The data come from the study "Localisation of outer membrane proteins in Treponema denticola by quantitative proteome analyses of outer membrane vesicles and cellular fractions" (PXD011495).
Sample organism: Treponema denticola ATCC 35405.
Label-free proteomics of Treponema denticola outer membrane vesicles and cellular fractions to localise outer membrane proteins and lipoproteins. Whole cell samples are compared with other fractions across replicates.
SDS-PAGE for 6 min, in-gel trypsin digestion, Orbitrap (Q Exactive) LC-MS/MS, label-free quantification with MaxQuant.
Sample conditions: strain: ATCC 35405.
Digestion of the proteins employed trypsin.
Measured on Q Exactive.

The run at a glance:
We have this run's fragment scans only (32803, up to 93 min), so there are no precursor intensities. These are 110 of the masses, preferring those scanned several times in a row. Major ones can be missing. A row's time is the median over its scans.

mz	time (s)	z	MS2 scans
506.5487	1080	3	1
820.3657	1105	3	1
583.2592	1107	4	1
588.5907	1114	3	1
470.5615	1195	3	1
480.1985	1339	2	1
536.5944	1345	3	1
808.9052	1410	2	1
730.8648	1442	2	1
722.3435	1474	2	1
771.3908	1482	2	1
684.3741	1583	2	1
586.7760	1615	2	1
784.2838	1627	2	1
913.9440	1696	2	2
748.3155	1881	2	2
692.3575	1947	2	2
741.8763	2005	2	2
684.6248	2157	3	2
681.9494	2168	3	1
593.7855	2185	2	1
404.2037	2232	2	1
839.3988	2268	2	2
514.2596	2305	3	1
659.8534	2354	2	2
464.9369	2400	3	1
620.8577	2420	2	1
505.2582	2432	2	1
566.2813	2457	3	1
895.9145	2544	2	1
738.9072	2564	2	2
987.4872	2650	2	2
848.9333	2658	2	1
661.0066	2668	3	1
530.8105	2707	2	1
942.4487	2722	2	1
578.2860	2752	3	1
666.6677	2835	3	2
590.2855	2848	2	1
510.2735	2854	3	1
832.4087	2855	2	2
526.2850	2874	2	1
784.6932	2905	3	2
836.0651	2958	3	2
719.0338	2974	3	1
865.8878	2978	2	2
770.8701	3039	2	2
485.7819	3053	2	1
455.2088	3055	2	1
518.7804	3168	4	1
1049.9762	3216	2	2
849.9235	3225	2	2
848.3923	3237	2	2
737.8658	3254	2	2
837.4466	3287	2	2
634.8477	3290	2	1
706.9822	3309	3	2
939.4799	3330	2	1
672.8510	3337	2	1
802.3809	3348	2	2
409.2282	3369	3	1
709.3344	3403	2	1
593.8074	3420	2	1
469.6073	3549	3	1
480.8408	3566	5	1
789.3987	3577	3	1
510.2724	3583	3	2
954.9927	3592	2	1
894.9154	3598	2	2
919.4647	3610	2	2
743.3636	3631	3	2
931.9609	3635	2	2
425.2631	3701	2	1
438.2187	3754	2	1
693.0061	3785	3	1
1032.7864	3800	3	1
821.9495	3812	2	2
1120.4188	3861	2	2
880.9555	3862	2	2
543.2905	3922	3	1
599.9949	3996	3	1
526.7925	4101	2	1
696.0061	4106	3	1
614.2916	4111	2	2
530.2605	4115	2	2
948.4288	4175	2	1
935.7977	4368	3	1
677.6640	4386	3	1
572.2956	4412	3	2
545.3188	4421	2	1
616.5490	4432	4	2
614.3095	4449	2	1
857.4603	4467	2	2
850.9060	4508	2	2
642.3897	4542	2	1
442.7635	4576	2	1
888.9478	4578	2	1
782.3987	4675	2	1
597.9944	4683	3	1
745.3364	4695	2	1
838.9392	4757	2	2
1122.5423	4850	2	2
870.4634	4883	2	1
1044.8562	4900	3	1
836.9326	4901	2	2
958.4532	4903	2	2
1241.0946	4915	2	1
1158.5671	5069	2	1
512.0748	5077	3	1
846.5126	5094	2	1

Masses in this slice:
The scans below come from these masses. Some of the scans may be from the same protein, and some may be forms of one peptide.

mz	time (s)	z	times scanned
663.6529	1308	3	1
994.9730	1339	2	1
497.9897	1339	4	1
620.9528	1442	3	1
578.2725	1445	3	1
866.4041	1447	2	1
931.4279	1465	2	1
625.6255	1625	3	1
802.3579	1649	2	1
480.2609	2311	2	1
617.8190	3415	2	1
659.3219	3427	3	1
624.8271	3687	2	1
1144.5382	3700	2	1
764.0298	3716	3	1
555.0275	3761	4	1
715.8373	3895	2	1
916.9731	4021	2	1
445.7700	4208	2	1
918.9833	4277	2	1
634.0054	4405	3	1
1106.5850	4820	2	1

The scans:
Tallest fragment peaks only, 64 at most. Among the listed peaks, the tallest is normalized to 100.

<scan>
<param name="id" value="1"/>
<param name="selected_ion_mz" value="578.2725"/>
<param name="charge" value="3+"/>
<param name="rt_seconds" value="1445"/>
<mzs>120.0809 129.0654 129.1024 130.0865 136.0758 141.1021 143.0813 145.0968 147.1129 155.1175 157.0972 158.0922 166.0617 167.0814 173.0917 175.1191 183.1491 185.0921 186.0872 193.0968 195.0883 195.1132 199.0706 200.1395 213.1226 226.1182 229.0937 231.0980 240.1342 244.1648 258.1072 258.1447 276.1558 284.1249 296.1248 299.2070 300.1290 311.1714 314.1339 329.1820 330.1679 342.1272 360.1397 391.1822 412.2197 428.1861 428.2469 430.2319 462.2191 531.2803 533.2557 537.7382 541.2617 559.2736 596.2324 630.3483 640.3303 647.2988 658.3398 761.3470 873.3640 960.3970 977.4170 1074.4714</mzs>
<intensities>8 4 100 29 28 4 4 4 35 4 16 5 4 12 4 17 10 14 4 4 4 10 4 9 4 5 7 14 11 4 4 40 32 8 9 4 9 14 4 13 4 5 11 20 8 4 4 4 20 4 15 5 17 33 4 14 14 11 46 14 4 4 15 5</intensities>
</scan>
Explained peaks:
- 129.1024: y1-18
- 658.3398: b6
- 258.1447: y2-18
- 147.1129: y1
- 559.2736: b5
- 276.1558: y2
- 130.0865: y1-17
- 462.2191: y4
- 391.1822: y3
- 541.2617: b5-18
- 157.0972: PS-28 internal
- 977.4170: y9
- 533.2557: y5
- 640.3303: b6-18
- 231.0980: ET internal
- 311.1714: b3-18
- 761.3470: y7
- 630.3483: a6
- 185.0921: PS internal
- 329.1820: b3
- 167.0814: PS-18 internal
- 647.2988: y6
- 360.1397: ETE internal
- 296.1248: PSE-18 internal
- 200.1395: b2
- 300.1290: NNA internal
- 412.2197: b4-18
- 229.0937: NN internal
- 537.7382: y10(2+)
- 1074.4714: y10
- 158.0922: NA-28 internal
- 342.1272: ETE-18 internal
- 531.2803: a5
- 330.1679: TEV internal
- 258.1072: AAD internal
- 873.3640: y8-17
- 143.0813: AA internal
- 314.1339: PSE internal
- 430.2319: b4
- 186.0872: NA internal
- 960.3970: y9-17
Likeliest peptide: KAETEVPSENNAADEK at M+1
Chance of being right: 0.99
Alternative assignments: none

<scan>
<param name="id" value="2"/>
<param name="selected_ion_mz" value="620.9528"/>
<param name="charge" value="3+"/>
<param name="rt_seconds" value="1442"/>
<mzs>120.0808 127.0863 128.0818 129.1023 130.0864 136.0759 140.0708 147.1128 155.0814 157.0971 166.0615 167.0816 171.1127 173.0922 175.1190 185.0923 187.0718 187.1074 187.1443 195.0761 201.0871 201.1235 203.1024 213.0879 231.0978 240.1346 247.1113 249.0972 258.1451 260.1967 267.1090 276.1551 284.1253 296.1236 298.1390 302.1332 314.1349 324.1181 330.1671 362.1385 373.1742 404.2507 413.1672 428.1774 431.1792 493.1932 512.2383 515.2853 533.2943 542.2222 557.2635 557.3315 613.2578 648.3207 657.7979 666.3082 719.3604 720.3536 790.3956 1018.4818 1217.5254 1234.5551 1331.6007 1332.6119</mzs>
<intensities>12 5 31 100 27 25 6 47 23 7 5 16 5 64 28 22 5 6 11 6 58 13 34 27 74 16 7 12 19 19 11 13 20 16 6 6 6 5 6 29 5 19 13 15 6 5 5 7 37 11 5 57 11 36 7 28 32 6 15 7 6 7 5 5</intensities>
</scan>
Explained peaks:
- 129.1023: y1-18
- 231.0978: ET internal
- 173.0922: a2
- 201.0871: b2
- 147.1128: y1
- 533.2943: y4
- 648.3207: y5
- 203.1024: ET-28 internal
- 719.3604: y6
- 666.3082: y12(2+)
- 213.0879: ET-18 internal
- 130.0864: y1-17
- 185.0923: PS internal
- 284.1253: b3-18
- 258.1451: y2-18
- 404.2507: y3
- 296.1236: PSE-18 internal
- 167.0816: PS-18 internal
- 428.1774: PSEN internal
- 790.3956: y7
- 413.1672: b4-18
- 276.1551: y2
- 613.2578: PSENNA internal
- 542.2222: PSENN internal
- 1018.4818: y9
- 157.0971: PS-28 internal
- 1234.5551: y11
- 657.7979: y12-17(2+)
- 515.2853: y4-18
- 330.1671: TEV internal
- 314.1349: PSE internal
- 431.1792: b4
- 1217.5254: y11-17
- 302.1332: b3
- 512.2383: b5-18
- 1332.6119: y12 iso1
- 1331.6007: y12
- 373.1742: DEK internal
- 187.0718: AD internal
Likeliest peptide: AETEVPSENNAADEKEK
Chance of being right: 0.99
Alternative assignments: none

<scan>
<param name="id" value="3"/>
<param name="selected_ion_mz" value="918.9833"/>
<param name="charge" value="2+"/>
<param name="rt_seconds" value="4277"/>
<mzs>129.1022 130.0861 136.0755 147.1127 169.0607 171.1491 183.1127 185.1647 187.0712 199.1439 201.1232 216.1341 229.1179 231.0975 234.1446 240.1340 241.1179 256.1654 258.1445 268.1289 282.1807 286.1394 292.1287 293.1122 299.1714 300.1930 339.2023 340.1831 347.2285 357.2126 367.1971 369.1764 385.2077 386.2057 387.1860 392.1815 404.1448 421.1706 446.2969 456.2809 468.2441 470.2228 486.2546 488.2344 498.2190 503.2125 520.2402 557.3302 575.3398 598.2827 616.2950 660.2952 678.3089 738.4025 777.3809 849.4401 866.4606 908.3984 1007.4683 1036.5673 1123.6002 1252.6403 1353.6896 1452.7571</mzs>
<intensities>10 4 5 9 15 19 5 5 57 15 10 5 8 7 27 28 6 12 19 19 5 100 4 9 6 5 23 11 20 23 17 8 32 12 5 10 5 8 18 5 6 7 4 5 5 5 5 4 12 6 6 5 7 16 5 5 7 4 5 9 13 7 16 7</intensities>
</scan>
Explained peaks:
- 286.1394: b3
- 187.0712: b2
- 385.2077: b4
- 234.1446: y2
- 357.2126: a4
- 347.2285: y3
- 171.1491: VV-28 internal
- 258.1445: a3
- 268.1289: b3-18
- 446.2969: y4
- 367.1971: b4-18
- 738.4025: y6
- 1353.6896: y12
- 169.0607: b2-18
- 199.1439: VV internal
- 1123.6002: y10
- 575.3398: y5
- 256.1654: GVV internal
- 386.2057: SGLQ internal
- 129.1022: y1-18
- 201.1232: VT internal
- 392.1815: YEV internal
- 293.1122: YE internal
- 147.1127: y1
- 1036.5673: y9
- 421.1706: QYE internal
- 229.1179: EV internal
- 231.0975: TE internal
- 1452.7571: y13
- 1252.6403: y11
- 866.4606: y7
- 299.1714: GLQ internal
- 387.1860: ESGL internal
- 136.0755: imm(Y)
- 216.1341: y2-18
- 520.2402: QYEV internal
- 183.1127: VT-18 internal
- 282.1807: VVT-18 internal
- 300.1930: VVT internal
- 849.4401: y7-17
- 292.1287: QY internal
- 557.3302: y5-18
- 130.0861: y1-17
Likeliest peptide: EGVVVTESGLQYEVLSK
Chance of being right: 0.99
Alternative assignments: none

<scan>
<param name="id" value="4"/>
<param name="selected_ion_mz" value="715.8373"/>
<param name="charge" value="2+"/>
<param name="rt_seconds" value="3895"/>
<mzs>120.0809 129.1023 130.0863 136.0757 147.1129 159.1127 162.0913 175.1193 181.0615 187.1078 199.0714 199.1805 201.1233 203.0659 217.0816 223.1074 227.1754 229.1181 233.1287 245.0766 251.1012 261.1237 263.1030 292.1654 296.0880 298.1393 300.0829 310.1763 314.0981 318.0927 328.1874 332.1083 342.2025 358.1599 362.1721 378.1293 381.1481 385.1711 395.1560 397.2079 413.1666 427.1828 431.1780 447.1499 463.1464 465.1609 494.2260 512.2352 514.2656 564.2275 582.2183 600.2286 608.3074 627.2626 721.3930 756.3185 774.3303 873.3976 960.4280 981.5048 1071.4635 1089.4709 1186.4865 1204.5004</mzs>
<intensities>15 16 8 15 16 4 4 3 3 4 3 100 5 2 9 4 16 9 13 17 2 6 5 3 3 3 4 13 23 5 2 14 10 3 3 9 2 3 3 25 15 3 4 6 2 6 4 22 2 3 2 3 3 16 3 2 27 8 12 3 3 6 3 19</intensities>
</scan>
Explained peaks:
- 199.1805: a2
- 774.3303: y6
- 397.2079: y3
- 314.0981: DES-18 internal
- 512.2352: y4
- 1204.5004: y10
- 245.0766: DE internal
- 129.1023: y1-18
- 147.1129: y1
- 627.2626: y5
- 227.1754: b2
- 136.0757: imm(Y)
- 120.0809: imm(F)
- 332.1083: DES internal
- 310.1763: y2
- 960.4280: y8
- 342.2025: b3
- 378.1293: FDD internal
- 217.0816: ES internal
- 229.1181: ID internal
- 873.3976: y7
- 130.0863: y1-17
- 465.1609: FDDS internal
- 1089.4709: y9
- 263.1030: FD internal
- 318.0927: DDS internal
- 201.1233: ID-28 internal
- 187.1078: SV internal
- 159.1127: SV-28 internal
- 431.1780: DESV internal
- 223.1074: SY-28 internal
- 494.2260: y4-18
- 300.0829: DDS-18 internal
- 199.0714: ES-18 internal
- 358.1599: IDE internal
- 1071.4635: y9-18
- 1186.4865: y10-18
- 362.1721: VFD internal
- 292.1654: y2-18
- 756.3185: y6-18
- 251.1012: SY internal
- 203.0659: DS internal
Likeliest peptide: LIDESVFDDSYK
Chance of being right: 0.99
Alternative assignments: none

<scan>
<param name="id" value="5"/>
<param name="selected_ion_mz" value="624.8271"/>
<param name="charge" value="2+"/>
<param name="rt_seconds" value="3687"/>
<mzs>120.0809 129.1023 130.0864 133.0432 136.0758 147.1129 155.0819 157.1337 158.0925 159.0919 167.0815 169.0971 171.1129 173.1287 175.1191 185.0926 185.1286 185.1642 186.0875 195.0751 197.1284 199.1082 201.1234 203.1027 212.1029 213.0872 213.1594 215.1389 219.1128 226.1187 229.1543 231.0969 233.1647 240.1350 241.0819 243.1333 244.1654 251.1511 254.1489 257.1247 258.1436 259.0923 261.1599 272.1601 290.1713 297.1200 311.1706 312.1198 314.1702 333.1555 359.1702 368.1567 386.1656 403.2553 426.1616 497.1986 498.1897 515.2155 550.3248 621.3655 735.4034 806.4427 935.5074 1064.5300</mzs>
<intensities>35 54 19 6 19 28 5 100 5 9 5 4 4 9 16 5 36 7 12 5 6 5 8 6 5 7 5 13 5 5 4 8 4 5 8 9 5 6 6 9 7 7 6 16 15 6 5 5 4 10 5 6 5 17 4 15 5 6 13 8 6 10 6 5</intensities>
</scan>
Explained peaks:
- 157.1337: a2
- 129.1023: y1-18
- 185.1286: b2
- 120.0809: imm(F)
- 147.1129: y1
- 130.0864: y1-17
- 403.2553: y3
- 272.1601: y2-18
- 290.1713: y2
- 215.1389: LE-28 internal
- 550.3248: y4
- 186.0875: AN internal
- 806.4427: y7
- 333.1555: NAF internal
- 243.1333: LE internal
- 257.1247: ANA internal
- 231.0969: EE-28 internal
- 241.0819: EE-18 internal
- 621.3655: y5
- 259.0923: EE internal
- 735.4034: y6
- 261.1599: FL internal
- 1064.5300: y9
- 386.1656: EANA internal
- 158.0925: AN-28 internal
- 219.1128: AF internal
- 233.1647: FL-28 internal
- 314.1702: b3
Likeliest peptide: ALEEANAFLE(me)K
Chance of being right: 0.90
Alternative assignments: none

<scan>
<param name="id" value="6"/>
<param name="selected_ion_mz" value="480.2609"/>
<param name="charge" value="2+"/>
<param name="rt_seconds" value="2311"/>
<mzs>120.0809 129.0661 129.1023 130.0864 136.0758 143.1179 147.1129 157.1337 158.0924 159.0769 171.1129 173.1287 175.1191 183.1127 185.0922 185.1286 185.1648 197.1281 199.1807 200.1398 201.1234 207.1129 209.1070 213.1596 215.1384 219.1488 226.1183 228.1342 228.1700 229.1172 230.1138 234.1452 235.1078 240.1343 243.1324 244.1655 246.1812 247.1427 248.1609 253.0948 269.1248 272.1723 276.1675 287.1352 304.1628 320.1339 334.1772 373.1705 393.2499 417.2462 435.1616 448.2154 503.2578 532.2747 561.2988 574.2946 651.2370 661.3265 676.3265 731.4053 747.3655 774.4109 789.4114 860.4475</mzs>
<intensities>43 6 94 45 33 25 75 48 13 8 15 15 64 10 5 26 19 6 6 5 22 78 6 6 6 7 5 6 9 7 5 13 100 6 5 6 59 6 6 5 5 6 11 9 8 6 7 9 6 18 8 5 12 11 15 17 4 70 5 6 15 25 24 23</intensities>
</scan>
Explained peaks:
- 175.1191: y1
- 143.1179: a2
- 789.4114: y7
- 860.4475: y8
- 417.2462: y3
- 171.1129: b2
- 158.0924: y1-17
- 532.2747: y4
- 287.1352: y2-17
- 304.1628: y2
- 228.1342: b3
- 200.1398: a3
Likeliest peptide: VAGSIDIER
Chance of being right: 0.99
Alternative assignments: none

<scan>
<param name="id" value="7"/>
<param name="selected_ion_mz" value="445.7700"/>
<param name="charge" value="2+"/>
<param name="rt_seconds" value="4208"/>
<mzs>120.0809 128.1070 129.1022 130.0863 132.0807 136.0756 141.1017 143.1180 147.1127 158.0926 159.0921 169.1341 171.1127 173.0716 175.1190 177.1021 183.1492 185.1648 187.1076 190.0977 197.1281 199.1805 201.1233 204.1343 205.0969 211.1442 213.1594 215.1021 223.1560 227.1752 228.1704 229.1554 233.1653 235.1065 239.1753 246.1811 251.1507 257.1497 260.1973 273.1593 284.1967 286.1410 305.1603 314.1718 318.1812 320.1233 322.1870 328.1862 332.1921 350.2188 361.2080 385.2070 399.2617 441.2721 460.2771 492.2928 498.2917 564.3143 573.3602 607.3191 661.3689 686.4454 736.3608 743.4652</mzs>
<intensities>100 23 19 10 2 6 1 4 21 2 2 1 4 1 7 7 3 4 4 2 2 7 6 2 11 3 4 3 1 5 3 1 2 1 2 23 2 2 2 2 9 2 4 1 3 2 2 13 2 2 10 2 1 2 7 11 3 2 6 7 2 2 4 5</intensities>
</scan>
Explained peaks:
- 120.0809: imm(F)
- 246.1811: y2
- 147.1127: y1
- 129.1022: y1-18
- 328.1862: LVD internal
- 205.0969: b2
- 130.0863: y1-17
- 361.2080: y3
- 284.1967: GLL internal
- 177.1021: a2
- 460.2771: y4
- 199.1805: LL-28 internal
- 573.3602: y5
- 743.4652: y7
- 227.1752: LL internal
- 187.1076: VD-28 internal
- 143.1180: GL-28 internal
- 171.1127: GL internal
- 213.1594: LV internal
- 185.1648: LV-28 internal
- 318.1812: b3
- 215.1021: VD internal
- 228.1704: y2-18
- 441.2721: LLVD internal
- 686.4454: y6
- 229.1554: y2-17
- 314.1718: VDV internal
Likeliest peptide: FGLLVDVK
Chance of being right: 0.99
Alternative assignments: none

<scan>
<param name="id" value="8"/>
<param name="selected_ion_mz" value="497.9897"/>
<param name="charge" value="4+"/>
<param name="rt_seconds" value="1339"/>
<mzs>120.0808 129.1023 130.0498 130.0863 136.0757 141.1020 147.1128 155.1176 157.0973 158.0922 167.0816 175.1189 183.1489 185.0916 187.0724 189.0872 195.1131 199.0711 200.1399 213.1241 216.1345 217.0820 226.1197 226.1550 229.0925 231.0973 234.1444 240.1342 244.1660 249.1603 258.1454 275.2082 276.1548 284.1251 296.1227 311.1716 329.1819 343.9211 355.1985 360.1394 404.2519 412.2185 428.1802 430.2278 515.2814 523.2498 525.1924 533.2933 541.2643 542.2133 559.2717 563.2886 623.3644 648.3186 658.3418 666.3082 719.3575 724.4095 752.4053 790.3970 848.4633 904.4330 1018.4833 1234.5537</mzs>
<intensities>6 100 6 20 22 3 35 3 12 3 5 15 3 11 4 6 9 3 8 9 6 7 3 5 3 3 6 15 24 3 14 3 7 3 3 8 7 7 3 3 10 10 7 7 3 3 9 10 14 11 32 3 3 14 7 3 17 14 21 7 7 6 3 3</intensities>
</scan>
Relative to scan 2, the neutral mass is about 128.09 Da heavier. Shared peaks include scan 2's y3, y4, y5, y6, y7, y9, y11 and y12(2+). Shifted by that mass: that scan's b2 to 329.1819 (b3 here), b3 to 430.2278 (b4 here), b4 to 559.2717 (b5 here).
Explained peaks:
- 129.1023: y1-18
- 147.1128: y1
- 559.2717: b5
- 130.0863: y1-17
- 719.3575: y6
- 258.1454: y2-18
- 541.2643: b5-18
- 648.3186: y5
- 533.2933: y4
- 412.2185: b4-18
- 404.2519: y3
- 311.1716: b3-18
- 200.1399: b2
- 329.1819: b3
- 658.3418: b6
- 790.3970: y7
- 276.1548: y2
- 430.2278: b4
- 428.1802: PSEN internal
- 904.4330: y8
- 666.3082: y12(2+)
- 1018.4833: y9
- 360.1394: ETE internal
- 515.2814: y4-18
- 1234.5537: y11
Likeliest peptide: KAETEVPSENNAADEKEK
Chance of being right: 0.99
Alternative assignments: none

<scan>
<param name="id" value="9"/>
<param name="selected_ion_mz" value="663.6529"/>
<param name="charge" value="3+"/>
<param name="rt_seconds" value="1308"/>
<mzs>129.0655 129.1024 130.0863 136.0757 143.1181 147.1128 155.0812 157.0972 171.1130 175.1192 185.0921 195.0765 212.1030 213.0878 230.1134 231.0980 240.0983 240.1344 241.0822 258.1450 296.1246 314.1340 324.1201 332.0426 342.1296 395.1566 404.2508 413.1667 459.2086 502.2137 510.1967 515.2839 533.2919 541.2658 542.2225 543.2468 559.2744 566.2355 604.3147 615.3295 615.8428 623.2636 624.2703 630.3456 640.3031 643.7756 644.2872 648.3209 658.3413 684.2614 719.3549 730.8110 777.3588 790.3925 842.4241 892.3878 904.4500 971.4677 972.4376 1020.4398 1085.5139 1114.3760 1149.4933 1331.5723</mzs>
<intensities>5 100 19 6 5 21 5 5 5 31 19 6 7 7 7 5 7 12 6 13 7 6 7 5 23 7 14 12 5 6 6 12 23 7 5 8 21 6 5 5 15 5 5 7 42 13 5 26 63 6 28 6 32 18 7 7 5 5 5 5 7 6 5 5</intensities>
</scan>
Same neutral mass as scan 8, at another charge. The peaks in common include that scan's b6, y1, y3, y4, y5, y6, y7 and y8.
Explained peaks:
- 129.1024: y1-18
- 658.3413: b6
- 719.3549: y6
- 648.3209: y5
- 533.2919: y4
- 559.2744: b5
- 147.1128: y1
- 130.0863: y1-17
- 790.3925: y7
- 404.2508: y3
- 258.1450: y2-18
- 515.2839: y4-18
- 630.3456: a6
- 296.1246: PSE-18 internal
- 541.2658: b5-18
- 842.4241: b8
- 1085.5139: b10
- 502.2137: DEKE internal
- 314.1340: PSE internal
- 542.2225: PSENN internal
- 971.4677: b9
- 459.2086: ETEV internal
- 904.4500: y8
Likeliest peptide: KAETEVPSENNAADEKEK
Chance of being right: 0.99
Alternative assignments: none

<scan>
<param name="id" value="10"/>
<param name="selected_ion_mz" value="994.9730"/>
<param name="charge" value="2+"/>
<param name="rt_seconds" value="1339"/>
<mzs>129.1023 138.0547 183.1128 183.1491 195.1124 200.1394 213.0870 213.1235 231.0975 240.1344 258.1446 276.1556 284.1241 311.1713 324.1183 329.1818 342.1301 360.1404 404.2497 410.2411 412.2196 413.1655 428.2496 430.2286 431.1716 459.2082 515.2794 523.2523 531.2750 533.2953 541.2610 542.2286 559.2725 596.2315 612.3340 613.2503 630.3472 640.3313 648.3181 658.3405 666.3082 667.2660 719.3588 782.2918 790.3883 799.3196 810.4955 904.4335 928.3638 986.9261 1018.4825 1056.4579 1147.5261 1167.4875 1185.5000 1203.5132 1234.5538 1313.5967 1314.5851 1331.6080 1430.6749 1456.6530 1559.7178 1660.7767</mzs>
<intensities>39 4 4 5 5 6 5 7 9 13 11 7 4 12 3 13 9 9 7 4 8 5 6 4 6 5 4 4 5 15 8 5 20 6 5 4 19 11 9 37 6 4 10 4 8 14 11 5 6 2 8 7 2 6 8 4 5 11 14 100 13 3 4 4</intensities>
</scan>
Same neutral mass as scan 8, in a different charge state and at about the same time. Shared peaks include that scan's y4, y5, y6, y7, y8, y9, y11 and y12(2+).
Explained peaks:
- 1331.6080: y12
- 129.1023: y1-18
- 658.3405: b6
- 559.2725: b5
- 630.3472: a6
- 533.2953: y4
- 1314.5851: y12-17
- 329.1818: b3
- 1430.6749: y13
- 311.1713: b3-18
- 640.3313: b6-18
- 1313.5967: y12-18
- 258.1446: y2-18
- 719.3588: y6
- 231.0975: ET internal
- 648.3181: y5
- 360.1404: ETE internal
- 342.1301: ETE-18 internal
- 1018.4825: y9
- 541.2610: b5-18
- 790.3883: y7
- 412.2196: b4-18
- 404.2497: y3
- 276.1556: y2
- 200.1394: b2
- 666.3082: y12(2+)
- 1234.5538: y11
- 904.4335: y8
- 459.2082: ETEV internal
- 531.2750: a5
- 213.0870: ET-18 internal
- 1660.7767: y15
- 430.2286: b4
- 1559.7178: y14
- 515.2794: y4-18
- 183.1128: b2-17
- 1456.6530: b14
- 1147.5261: y10
Likeliest peptide: KAETEVPSENNAADEKEK
Chance of being right: 0.99
Alternative assignments: none

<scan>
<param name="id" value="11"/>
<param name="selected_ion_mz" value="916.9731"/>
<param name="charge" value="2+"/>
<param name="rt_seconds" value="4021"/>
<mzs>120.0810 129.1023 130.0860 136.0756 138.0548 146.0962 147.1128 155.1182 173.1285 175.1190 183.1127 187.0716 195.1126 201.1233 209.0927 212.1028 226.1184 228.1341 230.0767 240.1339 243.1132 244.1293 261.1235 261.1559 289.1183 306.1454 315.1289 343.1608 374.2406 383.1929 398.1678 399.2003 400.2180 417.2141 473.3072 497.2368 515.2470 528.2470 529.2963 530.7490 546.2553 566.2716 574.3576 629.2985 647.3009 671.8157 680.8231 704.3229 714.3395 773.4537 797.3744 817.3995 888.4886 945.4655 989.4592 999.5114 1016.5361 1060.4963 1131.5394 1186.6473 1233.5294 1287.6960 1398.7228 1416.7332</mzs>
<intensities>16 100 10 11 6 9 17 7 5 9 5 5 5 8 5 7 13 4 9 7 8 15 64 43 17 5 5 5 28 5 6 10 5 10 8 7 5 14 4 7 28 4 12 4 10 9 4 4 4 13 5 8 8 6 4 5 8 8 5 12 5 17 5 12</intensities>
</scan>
Explained peaks:
- 129.1023: y1-18
- 261.1235: a2
- 261.1559: y2
- 374.2406: y3
- 546.2553: b4
- 147.1128: y1
- 1287.6960: y12
- 289.1183: b2
- 120.0810: imm(F)
- 244.1293: y2-17
- 528.2470: b4-18
- 773.4537: y7
- 574.3576: y5
- 1186.6473: y11
- 1416.7332: y13
- 417.2141: b3
- 399.2003: b3-18
- 647.3009: b5
- 130.0860: y1-17
- 671.8157: b12-18(2+)
- 473.3072: y4
- 1016.5361: y9
- 888.4886: y8
- 817.3995: b7
- 1060.4963: b9
- 201.1233: TV internal
- 530.7490: b9(2+)
- 945.4655: b8
- 1131.5394: b10
- 999.5114: y9-17
- 1398.7228: y13-18
- 400.2180: TGLQ internal
- 187.0716: DA internal
- 173.1285: TV-28 internal
- 183.1127: TV-18 internal
- 315.1289: QDA internal
- 566.2716: b10(2+)
- 629.2985: b5-18
- 680.8231: b12(2+)
- 704.3229: b6
- 228.1341: LN internal
Likeliest peptide: (+26)-DFKETGLQDAQTVLNK
Chance of being right: 0.80
Alternative assignments: something unlisted - 0.20

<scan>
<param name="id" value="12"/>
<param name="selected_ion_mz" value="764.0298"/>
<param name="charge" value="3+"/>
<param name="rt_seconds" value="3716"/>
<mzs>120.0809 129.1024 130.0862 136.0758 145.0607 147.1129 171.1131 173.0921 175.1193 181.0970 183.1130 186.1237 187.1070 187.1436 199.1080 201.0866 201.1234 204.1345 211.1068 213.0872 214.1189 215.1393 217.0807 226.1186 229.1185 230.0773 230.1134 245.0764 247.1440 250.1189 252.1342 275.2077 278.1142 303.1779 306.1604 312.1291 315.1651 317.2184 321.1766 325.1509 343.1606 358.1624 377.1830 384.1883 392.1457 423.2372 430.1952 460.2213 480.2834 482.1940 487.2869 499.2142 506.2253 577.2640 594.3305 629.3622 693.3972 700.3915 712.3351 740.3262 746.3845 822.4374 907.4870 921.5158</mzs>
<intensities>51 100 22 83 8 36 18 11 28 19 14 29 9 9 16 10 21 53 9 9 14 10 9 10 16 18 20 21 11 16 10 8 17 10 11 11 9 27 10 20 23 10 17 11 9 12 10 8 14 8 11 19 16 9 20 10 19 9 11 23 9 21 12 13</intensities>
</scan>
Explained peaks:
- 129.1024: y1-18
- 136.0758: imm(Y)
- 204.1345: y2
- 120.0809: imm(F)
- 147.1129: y1
- 186.1237: b2
- 317.2184: y3
- 740.3262: b6
- 343.1606: EVN internal
- 130.0862: y1-17
- 822.4374: y7
- 594.3305: y5
- 325.1509: EVN-18 internal
- 693.3972: y6
- 499.2142: PTAND internal
- 377.1830: VNY internal
- 506.2253: EVNY internal
- 480.2834: y4
- 921.5158: y8
- 384.1883: PTAN internal
- 712.3351: a6
- 358.1624: EVE internal
- 430.1952: b4
- 315.1651: b3
- 577.2640: b5
- 392.1457: EDF internal
- 187.1070: y2-17
Likeliest peptide: GKEDFYPTANDEVEVNYIGK at M+2
Chance of being right: 0.95
Alternative assignments: none

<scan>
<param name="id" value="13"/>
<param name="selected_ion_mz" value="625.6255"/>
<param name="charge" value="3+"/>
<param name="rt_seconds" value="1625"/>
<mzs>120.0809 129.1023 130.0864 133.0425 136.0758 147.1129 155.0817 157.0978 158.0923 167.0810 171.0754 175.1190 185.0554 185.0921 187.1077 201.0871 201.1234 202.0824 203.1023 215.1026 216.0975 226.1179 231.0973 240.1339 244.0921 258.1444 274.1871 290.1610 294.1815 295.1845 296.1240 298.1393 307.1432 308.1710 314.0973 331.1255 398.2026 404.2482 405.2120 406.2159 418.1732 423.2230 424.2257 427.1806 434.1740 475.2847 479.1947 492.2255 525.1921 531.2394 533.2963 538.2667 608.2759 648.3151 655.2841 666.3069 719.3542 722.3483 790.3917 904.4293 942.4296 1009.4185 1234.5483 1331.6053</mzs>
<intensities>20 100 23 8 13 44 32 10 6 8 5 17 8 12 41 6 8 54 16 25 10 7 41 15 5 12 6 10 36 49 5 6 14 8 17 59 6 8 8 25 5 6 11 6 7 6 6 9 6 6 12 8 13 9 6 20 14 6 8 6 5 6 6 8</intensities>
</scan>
Relative to scan 2, the neutral mass is about 14.02 Da heavier. The peaks in common include scan 2's y3, y4, y5, y6, y7, y11, y12 and y12(2+). Shifted by that mass: that scan's b2 to 215.1026.
Explained peaks:
- 129.1023: y1-18
- 331.1255: SEN internal
- 147.1129: y1
- 187.1077: a2
- 215.1026: b2
- 130.0864: y1-17
- 666.3069: y12(2+)
- 719.3542: y6
- 258.1444: y2-18
- 533.2963: y4
- 648.3151: y5
- 404.2482: y3
- 1331.6053: y12
- 790.3917: y7
- 1234.5483: y11
- 298.1393: b3-18
- 427.1806: b4-18
- 904.4293: y8
Likeliest peptide: AE(me)TEVPSENNAADEKEK
Chance of being right: 0.85
Alternative assignments: something unlisted - 0.15

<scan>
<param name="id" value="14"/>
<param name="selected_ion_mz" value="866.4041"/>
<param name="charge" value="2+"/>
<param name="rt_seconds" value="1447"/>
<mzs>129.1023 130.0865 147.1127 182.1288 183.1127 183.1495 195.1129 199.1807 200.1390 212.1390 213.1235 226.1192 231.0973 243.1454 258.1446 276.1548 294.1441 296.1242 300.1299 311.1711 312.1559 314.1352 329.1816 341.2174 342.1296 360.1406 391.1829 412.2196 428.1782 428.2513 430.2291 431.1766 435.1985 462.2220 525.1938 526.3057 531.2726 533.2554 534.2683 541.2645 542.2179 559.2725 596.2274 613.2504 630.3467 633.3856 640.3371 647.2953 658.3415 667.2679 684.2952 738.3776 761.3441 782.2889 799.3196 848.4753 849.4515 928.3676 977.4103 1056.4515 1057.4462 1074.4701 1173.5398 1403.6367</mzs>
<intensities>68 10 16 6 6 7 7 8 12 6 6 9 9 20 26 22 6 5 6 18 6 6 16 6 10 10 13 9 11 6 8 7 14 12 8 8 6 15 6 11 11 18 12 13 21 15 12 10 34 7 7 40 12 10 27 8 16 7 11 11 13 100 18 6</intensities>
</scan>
Relative to scan 8, this peptide measures about 257.14 Da lighter. The peaks in common include scan 8's b2, b3, b4, b5, b6, y1 and y2. Moved by the same mass: that scan's y5 to 391.1829 (y3 here), y6 to 462.2220 (y4 here), y7 to 533.2554 (y5 here), y8 to 647.2953 (y6 here), y9 to 761.3441 (y7 here).
Explained peaks:
- 1074.4701: y10
- 129.1023: y1-18
- 658.3415: b6
- 258.1446: y2-18
- 276.1548: y2
- 630.3467: a6
- 1173.5398: y11
- 311.1711: b3-18
- 559.2725: b5
- 329.1816: b3
- 147.1127: y1
- 533.2554: y5
- 391.1829: y3
- 1057.4462: y10-17
- 462.2220: y4
- 640.3371: b6-18
- 200.1390: b2
- 761.3441: y7
- 1056.4515: y10-18
- 542.2179: PSENN internal
- 428.1782: PSEN internal
- 977.4103: y9
- 541.2645: b5-18
- 360.1406: ETE internal
- 647.2953: y6
- 130.0865: y1-17
- 342.1296: ETE-18 internal
- 231.0973: ET internal
- 412.2196: b4-18
- 430.2291: b4
- 431.1766: AETE internal
- 314.1352: PSE internal
- 182.1288: b2-18
- 1403.6367: y13
- 312.1559: b3-17
- 183.1127: b2-17
- 300.1299: NNA internal
- 296.1242: PSE-18 internal
Likeliest peptide: KAETEVPSENNAADEK
Chance of being right: 0.99
Alternative assignments: none

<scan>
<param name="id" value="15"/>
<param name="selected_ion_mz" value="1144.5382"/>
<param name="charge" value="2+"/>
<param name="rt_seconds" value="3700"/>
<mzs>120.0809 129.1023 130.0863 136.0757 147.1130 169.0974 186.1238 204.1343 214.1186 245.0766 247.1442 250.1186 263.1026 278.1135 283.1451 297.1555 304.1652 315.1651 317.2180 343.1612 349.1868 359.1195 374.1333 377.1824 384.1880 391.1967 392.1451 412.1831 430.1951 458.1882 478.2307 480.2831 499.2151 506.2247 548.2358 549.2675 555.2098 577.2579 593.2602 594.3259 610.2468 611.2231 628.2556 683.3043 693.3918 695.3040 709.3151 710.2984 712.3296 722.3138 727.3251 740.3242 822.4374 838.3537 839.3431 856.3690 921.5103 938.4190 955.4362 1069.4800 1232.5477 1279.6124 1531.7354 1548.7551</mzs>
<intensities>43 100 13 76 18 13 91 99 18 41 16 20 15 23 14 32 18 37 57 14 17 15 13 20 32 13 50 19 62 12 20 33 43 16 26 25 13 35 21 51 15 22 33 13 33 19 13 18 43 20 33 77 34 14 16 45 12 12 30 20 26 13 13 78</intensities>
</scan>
Explained peaks:
- 129.1023: y1-18
- 204.1343: y2
- 186.1238: b2
- 1548.7551: y14
- 740.3242: b6
- 136.0757: imm(Y)
- 430.1951: b4
- 317.2180: y3
- 594.3259: y5
- 392.1451: EDF internal
- 712.3296: a6
- 120.0809: imm(F)
- 499.2151: PTAND internal
- 245.0766: ED internal
- 315.1651: b3
- 577.2579: b5
- 822.4374: y7
- 480.2831: y4
- 628.2556: PTANDE internal
- 693.3918: y6
- 384.1880: PTAN internal
- 297.1555: b3-18
- 549.2675: a5
- 278.1135: NY internal
- 250.1186: NY-28 internal
- 722.3138: b6-18
- 377.1824: VNY internal
- 412.1831: b4-18
- 214.1186: VN internal
- 147.1130: y1
- 506.2247: EVNY internal
- 359.1195: NDE internal
- 263.1026: DF internal
- 343.1612: EVN internal
- 555.2098: EDFY internal
- 130.0863: y1-17
- 374.1333: EDF-18 internal
- 391.1967: NYI internal
- 169.0974: b2-17
- 1279.6124: y11
- 1531.7354: y14-17
- 938.4190: b8
- 921.5103: y8
- 458.1882: NDEV internal
Likeliest peptide: GKEDFYPTANDEVEVNYIGK
Chance of being right: 0.99
Alternative assignments: none

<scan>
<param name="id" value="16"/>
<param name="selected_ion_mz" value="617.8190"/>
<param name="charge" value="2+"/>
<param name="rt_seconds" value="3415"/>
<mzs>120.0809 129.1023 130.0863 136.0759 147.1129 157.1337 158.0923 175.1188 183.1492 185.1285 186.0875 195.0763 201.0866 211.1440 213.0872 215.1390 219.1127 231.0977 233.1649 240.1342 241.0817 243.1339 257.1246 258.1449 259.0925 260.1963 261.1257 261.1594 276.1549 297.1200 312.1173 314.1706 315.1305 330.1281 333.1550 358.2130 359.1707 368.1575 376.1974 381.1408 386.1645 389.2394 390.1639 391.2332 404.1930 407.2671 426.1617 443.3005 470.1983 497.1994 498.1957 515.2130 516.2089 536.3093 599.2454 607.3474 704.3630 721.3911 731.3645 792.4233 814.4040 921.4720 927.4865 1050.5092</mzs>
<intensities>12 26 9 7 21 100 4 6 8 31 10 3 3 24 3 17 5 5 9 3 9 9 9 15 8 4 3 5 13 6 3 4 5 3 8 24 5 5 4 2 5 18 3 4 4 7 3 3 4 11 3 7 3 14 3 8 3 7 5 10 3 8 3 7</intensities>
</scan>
Against scan 5, this peptide measures about 14.02 Da lighter. Shared peaks include scan 5's b2, b3 and y1. Shifted by that mass: that scan's y2 to 276.1549, y3 to 389.2394, y4 to 536.3093, y5 to 607.3474, y6 to 721.3911.
Explained peaks:
- 157.1337: a2
- 185.1285: b2
- 129.1023: y1-18
- 147.1129: y1
- 389.2394: y3
- 215.1390: LE-28 internal
- 258.1449: y2-18
- 536.3093: y4
- 276.1549: y2
- 120.0809: imm(F)
- 792.4233: y7
- 186.0875: AN internal
- 130.0863: y1-17
- 241.0817: EE-18 internal
- 243.1339: LE internal
- 257.1246: ANA internal
- 233.1649: FL-28 internal
- 921.4720: y8
- 333.1550: NAF internal
- 607.3474: y5
- 259.0925: EE internal
- 721.3911: y6
- 1050.5092: y9
- 297.1200: EAN-18 internal
- 261.1594: FL internal
- 219.1127: AF internal
- 231.0977: EE-28 internal
- 315.1305: EAN internal
- 386.1645: EANA internal
- 404.1930: ANAF internal
- 158.0923: AN-28 internal
- 314.1706: b3
- 312.1173: EEA-18 internal
- 201.0866: EA internal
- 330.1281: EEA internal
- 704.3630: y6-17
Likeliest peptide: ALEEANAFLEK
Chance of being right: 0.99
Alternative assignments: none

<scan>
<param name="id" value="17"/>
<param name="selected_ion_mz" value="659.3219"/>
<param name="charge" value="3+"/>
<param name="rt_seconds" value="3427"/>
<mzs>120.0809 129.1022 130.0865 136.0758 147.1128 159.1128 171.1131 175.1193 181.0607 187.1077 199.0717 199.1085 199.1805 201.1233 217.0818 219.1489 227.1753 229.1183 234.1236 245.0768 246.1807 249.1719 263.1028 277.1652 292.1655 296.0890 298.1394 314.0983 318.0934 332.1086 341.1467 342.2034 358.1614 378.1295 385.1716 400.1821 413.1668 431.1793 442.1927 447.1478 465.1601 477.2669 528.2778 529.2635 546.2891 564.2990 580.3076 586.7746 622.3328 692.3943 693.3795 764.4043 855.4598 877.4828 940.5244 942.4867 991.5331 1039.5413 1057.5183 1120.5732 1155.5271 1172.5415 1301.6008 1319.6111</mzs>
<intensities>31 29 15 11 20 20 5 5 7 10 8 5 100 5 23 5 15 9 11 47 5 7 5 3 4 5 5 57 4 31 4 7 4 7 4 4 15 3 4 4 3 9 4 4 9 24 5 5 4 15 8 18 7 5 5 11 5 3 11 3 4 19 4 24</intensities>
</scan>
Against scan 4, this peptide measures about 545.28 Da heavier. The peaks in common include scan 4's b2, b3 and y1. Shifted by that mass: that scan's y2 to 855.4598 (y8 here), y3 to 942.4867 (y9 here), y4 to 1057.5183 (y10 here), y5 to 1172.5415 (y11 here), y6 to 1319.6111 (y12 here).
Explained peaks:
- 199.1805: a2
- 314.0983: DES-18 internal
- 245.0768: DE internal
- 120.0809: imm(F)
- 332.1086: DES internal
- 129.1022: y1-18
- 564.2990: y6
- 1319.6111: y12
- 217.0818: ES internal
- 159.1128: SV-28 internal
- 147.1128: y1
- 1172.5415: y11
- 692.3943: y7
- 227.1753: b2
- 130.0865: y1-17
- 1057.5183: y10
- 942.4867: y9
- 136.0758: imm(Y)
- 187.1077: SV internal
- 546.2891: y6-18
- 229.1183: ID internal
- 477.2669: y5
- 199.0717: ES-18 internal
- 855.4598: y8
- 342.2034: b3
- 378.1295: FDD internal
- 263.1028: FD internal
- 246.1807: y2
- 586.7746: y11(2+)
- 201.1233: ID-28 internal
- 1301.6008: y12-18
- 529.2635: y10(2+)
- 292.1655: YK internal
- 1155.5271: y11-17
- 318.0934: DDS internal
- 358.1614: IDE internal
- 431.1793: DESV internal
- 465.1601: FDDS internal
Likeliest peptide: LIDESVFDDSYKSGSSVK
Chance of being right: 0.99
Alternative assignments: none

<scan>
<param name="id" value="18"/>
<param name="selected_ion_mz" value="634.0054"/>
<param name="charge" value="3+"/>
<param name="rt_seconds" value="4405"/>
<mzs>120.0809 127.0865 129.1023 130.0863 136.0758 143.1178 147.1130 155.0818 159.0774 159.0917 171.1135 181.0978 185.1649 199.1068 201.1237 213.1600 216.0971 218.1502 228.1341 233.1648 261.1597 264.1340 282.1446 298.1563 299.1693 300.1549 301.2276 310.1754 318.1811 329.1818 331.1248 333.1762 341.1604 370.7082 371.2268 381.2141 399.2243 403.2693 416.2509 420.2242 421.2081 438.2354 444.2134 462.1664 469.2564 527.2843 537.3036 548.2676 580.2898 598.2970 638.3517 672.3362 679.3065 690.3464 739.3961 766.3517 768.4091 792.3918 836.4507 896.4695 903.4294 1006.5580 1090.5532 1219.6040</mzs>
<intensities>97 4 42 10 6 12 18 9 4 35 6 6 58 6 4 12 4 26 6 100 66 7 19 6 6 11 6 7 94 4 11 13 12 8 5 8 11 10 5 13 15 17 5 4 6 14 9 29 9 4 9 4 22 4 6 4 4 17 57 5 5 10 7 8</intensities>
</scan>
Explained peaks:
- 185.1649: a2
- 129.1023: y1-18
- 159.0917: imm(W)
- 548.2676: y5
- 218.1502: y2
- 679.3065: y6
- 282.1446: EGL-18 internal
- 147.1130: y1
- 792.3918: y7
- 333.1762: y3
- 213.1600: b2
- 341.1604: PGW internal
- 300.1549: EGL internal
- 331.1248: SQD internal
- 130.0863: y1-17
- 1219.6040: y11
- 1090.5532: y10
- 469.2564: PGWK internal
- 299.1693: GLQ internal
- 444.2134: y4-17
- 903.4294: y8-17
- 201.1237: y2-17
- 598.2970: PGWKE internal
- 462.1664: MSQD internal
Likeliest peptide: VIPGWKEGLQLMSQDAK
Chance of being right: 0.99
Alternative assignments: none

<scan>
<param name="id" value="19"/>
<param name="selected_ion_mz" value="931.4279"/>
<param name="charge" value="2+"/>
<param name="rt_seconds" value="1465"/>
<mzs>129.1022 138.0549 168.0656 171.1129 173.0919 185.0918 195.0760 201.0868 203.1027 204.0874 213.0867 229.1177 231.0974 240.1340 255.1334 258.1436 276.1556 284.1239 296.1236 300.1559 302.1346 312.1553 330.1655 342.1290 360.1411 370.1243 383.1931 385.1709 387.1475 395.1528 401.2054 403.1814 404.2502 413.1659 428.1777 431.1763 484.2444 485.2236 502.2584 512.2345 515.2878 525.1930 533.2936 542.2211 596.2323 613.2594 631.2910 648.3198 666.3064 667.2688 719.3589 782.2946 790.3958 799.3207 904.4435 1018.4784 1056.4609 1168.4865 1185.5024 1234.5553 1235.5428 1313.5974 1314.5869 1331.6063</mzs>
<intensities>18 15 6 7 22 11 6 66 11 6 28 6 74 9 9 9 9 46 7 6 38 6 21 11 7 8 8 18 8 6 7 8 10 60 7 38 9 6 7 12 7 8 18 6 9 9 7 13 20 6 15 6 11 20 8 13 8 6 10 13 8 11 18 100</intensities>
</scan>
Explained peaks:
- 1331.6063: y12
- 231.0974: ET internal
- 201.0868: b2
- 413.1659: b4-18
- 284.1239: b3-18
- 302.1346: b3
- 431.1763: b4
- 213.0867: ET-18 internal
- 173.0919: a2
- 330.1655: TEV internal
- 666.3064: y12(2+)
- 129.1022: y1-18
- 533.2936: y4
- 1314.5869: y12-17
- 719.3589: y6
- 648.3198: y5
- 1234.5553: y11
- 1018.4784: y9
- 512.2345: b5-18
- 790.3958: y7
- 203.1027: ET-28 internal
- 185.0918: PS internal
- 1313.5974: y12-18
- 342.1290: ETE-18 internal
- 404.2502: y3
- 258.1436: y2-18
- 276.1556: y2
- 613.2594: PSENNA internal
- 403.1814: a4
- 904.4435: y8
- 515.2878: y4-18
- 360.1411: ETE internal
- 631.2910: y5-17
- 428.1777: PSEN internal
- 229.1177: EV internal
- 542.2211: PSENN internal
- 312.1553: TEV-18 internal
Likeliest peptide: AETEVPSENNAADEKEK at M+1
Chance of being right: 0.99
Alternative assignments: none

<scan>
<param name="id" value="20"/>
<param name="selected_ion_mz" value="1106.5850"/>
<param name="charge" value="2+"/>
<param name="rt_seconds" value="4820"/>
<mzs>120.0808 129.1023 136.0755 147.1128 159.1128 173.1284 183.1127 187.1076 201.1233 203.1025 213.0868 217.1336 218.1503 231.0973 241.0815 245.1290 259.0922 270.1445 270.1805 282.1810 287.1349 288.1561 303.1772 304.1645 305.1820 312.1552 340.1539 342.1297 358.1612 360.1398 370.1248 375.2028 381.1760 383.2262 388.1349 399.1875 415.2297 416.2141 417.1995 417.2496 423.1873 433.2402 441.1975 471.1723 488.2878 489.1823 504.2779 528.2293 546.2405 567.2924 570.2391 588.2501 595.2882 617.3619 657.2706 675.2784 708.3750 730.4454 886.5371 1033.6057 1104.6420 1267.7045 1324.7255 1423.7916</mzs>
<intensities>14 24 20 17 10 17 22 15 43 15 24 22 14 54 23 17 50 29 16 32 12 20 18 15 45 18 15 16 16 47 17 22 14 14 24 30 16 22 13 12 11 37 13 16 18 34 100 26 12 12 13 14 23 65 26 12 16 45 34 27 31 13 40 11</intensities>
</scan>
Explained peaks:
- 504.2779: y5
- 617.3619: y6
- 231.0973: TE internal
- 259.0922: EE internal
- 360.1398: TEE internal
- 305.1820: y3
- 730.4454: y7
- 201.1233: b2
- 1324.7255: y13
- 433.2402: y4
- 489.1823: TEEE internal
- 886.5371: y9
- 282.1810: b3-18
- 1104.6420: y11
- 1033.6057: y10
- 388.1349: EEE internal
- 213.0868: TE-18 internal
- 129.1023: y1-18
- 241.0815: EE-18 internal
- 416.2141: y4-17
- 375.2028: AFGV internal
- 183.1127: b2-18
- 136.0755: imm(Y)
- 288.1561: y3-17
- 147.1128: y1
- 173.1284: a2
- 370.1248: EEE-18 internal
- 415.2297: y4-18
- 342.1297: TEE-18 internal
- 270.1805: GVI internal
- 358.1612: EEV internal
- 187.1076: SV internal
- 304.1645: FGV internal
- 203.1025: TE-28 internal
- 120.0808: imm(F)
- 218.1503: y2
- 383.2262: b4-18
- 417.1995: SVTE internal
- 1267.7045: y12
- 417.2496: FGVI internal
- 287.1349: AQS internal
- 1423.7916: y14
- 159.1128: SV-28 internal
Likeliest peptide: ISVTEEEVGYAFGVIIAQSAK at M+1
Chance of being right: 0.99
Alternative assignments: none

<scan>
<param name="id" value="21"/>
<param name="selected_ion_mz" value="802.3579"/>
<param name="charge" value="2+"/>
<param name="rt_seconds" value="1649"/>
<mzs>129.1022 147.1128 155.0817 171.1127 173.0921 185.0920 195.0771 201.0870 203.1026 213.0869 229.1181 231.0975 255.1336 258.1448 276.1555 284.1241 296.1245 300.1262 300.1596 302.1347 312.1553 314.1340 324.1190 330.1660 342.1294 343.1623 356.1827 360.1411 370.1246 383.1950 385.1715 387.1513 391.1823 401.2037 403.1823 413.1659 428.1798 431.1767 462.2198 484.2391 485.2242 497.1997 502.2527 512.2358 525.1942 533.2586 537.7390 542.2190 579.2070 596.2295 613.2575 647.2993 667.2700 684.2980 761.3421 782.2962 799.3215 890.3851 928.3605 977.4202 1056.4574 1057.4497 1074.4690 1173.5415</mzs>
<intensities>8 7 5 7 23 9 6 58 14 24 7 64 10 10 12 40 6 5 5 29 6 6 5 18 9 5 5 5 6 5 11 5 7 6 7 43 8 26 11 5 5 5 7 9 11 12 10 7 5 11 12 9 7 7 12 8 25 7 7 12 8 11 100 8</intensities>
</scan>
Relative to scan 14, this peptide measures about 128.09 Da lighter. Recurring here: that scan's y3, y4, y5, y6, y7, y9, y10 and y11. Shifted by that mass: that scan's b3 to 201.0870 (b2 here), b4 to 302.1347 (b3 here), b5 to 431.1767 (b4 here).
Explained peaks:
- 1074.4690: y10
- 231.0975: ET internal
- 201.0870: b2
- 413.1659: b4-18
- 284.1241: b3-18
- 302.1347: b3
- 431.1767: b4
- 213.0869: ET-18 internal
- 173.0921: a2
- 330.1660: TEV internal
- 203.1026: ET-28 internal
- 761.3421: y7
- 613.2575: PSENNA internal
- 276.1555: y2
- 977.4202: y9
- 533.2586: y5
- 1057.4497: y10-17
- 462.2198: y4
- 258.1448: y2-18
- 537.7390: y10(2+)
- 342.1294: ETE-18 internal
- 185.0920: PS internal
- 512.2358: b5-18
- 647.2993: y6
- 1173.5415: y11
- 129.1022: y1-18
- 1056.4574: y10-18
- 428.1798: PSEN internal
- 403.1823: a4
- 147.1128: y1
- 391.1823: y3
- 890.3851: y8
- 229.1181: EV internal
- 542.2190: PSENN internal
- 296.1245: PSE-18 internal
- 312.1553: TEV-18 internal
- 314.1340: PSE internal
- 387.1513: AADE internal
- 360.1411: ETE internal
Likeliest peptide: AETEVPSENNAADEK
Chance of being right: 0.99
Alternative assignments: none

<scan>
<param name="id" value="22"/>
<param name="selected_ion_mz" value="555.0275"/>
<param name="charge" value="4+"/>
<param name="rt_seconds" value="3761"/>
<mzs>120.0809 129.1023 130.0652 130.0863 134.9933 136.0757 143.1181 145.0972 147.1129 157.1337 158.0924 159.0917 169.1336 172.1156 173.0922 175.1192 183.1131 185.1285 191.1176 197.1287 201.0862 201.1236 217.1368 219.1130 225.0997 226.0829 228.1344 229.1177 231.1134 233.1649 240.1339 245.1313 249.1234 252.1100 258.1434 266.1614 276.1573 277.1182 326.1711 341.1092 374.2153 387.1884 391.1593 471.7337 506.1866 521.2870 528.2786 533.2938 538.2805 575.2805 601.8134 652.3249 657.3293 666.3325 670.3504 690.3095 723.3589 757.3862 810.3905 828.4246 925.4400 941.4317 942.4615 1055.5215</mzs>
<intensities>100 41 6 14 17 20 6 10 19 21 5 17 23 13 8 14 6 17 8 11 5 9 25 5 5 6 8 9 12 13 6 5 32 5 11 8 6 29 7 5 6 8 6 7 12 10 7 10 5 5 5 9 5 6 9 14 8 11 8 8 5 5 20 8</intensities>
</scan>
Explained peaks:
- 120.0809: imm(F)
- 129.1023: y1-18
- 157.1337: a2
- 942.4615: y8
- 147.1129: y1
- 185.1285: b2
- 690.3095: b6
- 130.0863: y1-17
- 506.1866: FEND internal
- 258.1434: y2-18
- 757.3862: y6
- 533.2938: y4
- 670.3504: y5
- 387.1884: y3-18
- 828.4246: y7
- 528.2786: y9(2+)
- 326.1711: PVE internal
- 471.7337: y8(2+)
- 276.1573: y2
- 666.3325: y11(2+)
- 391.1593: FEN internal
- 657.3293: y11-18(2+)
- 601.8134: y10(2+)
- 575.2805: b5
- 925.4400: y8-17
Likeliest peptide: LAFENDPVEFINASHKEEK
Chance of being right: 0.99
Alternative assignments: none

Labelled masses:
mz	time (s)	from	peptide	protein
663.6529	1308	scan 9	KAETEVPSENNAADEKEK	Peptidyl-prolyl cis-trans isomerase (Q73KD1)
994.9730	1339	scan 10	KAETEVPSENNAADEKEK	Peptidyl-prolyl cis-trans isomerase (Q73KD1)
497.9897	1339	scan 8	KAETEVPSENNAADEKEK	Peptidyl-prolyl cis-trans isomerase (Q73KD1)
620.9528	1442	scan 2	AETEVPSENNAADEKEK	Peptidyl-prolyl cis-trans isomerase (Q73KD1)
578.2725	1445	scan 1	KAETEVPSENNAADEK at M+1	Peptidyl-prolyl cis-trans isomerase (Q73KD1)
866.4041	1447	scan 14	KAETEVPSENNAADEK	Peptidyl-prolyl cis-trans isomerase (Q73KD1)
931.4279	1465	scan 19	AETEVPSENNAADEKEK at M+1	Peptidyl-prolyl cis-trans isomerase (Q73KD1)
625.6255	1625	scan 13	AE(me)TEVPSENNAADEKEK	Peptidyl-prolyl cis-trans isomerase (Q73KD1)
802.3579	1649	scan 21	AETEVPSENNAADEK	Peptidyl-prolyl cis-trans isomerase (Q73KD1)
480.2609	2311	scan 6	VAGSIDIER	Magnesium chelatase, subunit D/I family (Q73PP6)
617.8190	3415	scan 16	ALEEANAFLEK	Peptidyl-prolyl cis-trans isomerase (Q73KD1)
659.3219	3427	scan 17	LIDESVFDDSYKSGSSVK	Peptidyl-prolyl cis-trans isomerase (Q73KD1)
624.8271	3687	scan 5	ALEEANAFLE(me)K	Peptidyl-prolyl cis-trans isomerase (Q73KD1)
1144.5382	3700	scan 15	GKEDFYPTANDEVEVNYIGK	Peptidyl-prolyl cis-trans isomerase (Q73KD1)
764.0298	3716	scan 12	GKEDFYPTANDEVEVNYIGK at M+2	Peptidyl-prolyl cis-trans isomerase (Q73KD1)
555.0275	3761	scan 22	LAFENDPVEFINASHKEEK	Magnesium chelatase, subunit D/I family (Q73PP6)
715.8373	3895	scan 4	LIDESVFDDSYK	Peptidyl-prolyl cis-trans isomerase (Q73KD1)
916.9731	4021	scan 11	(+26)-DFKETGLQDAQTVLNK (uncertain)	Peptidyl-prolyl cis-trans isomerase (Q73KD1), if the peptide is right
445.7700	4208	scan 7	FGLLVDVK	Magnesium chelatase, subunit D/I family (Q73PP6)
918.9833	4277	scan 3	EGVVVTESGLQYEVLSK	Peptidyl-prolyl cis-trans isomerase (Q73KD1)
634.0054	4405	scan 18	VIPGWKEGLQLMSQDAK	Peptidyl-prolyl cis-trans isomerase (Q73KD1)
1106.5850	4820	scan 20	ISVTEEEVGYAFGVIIAQSAK at M+1	Peptidyl-prolyl cis-trans isomerase (Q73KD1)

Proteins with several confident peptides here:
- Scans 1, 2, 3, 4, 5, 8, 9, 10, 12, 13, 14, 15, 16, 17, 18, 19, 20 and 21: 11 peptides of Peptidyl-prolyl cis-trans isomerase (TDE_2287, Q73KD1). These scans cover residues 27-65, 115-125, 130-184 and 190-206 of its 249 residues. Scan 11 may belong here too.
- Scans 6, 7 and 22: 3 peptides of Magnesium chelatase, subunit D/I family (TDE_0751, Q73PP6). These scans cover residues 76-84, 167-174 and 190-208 of its 309 residues.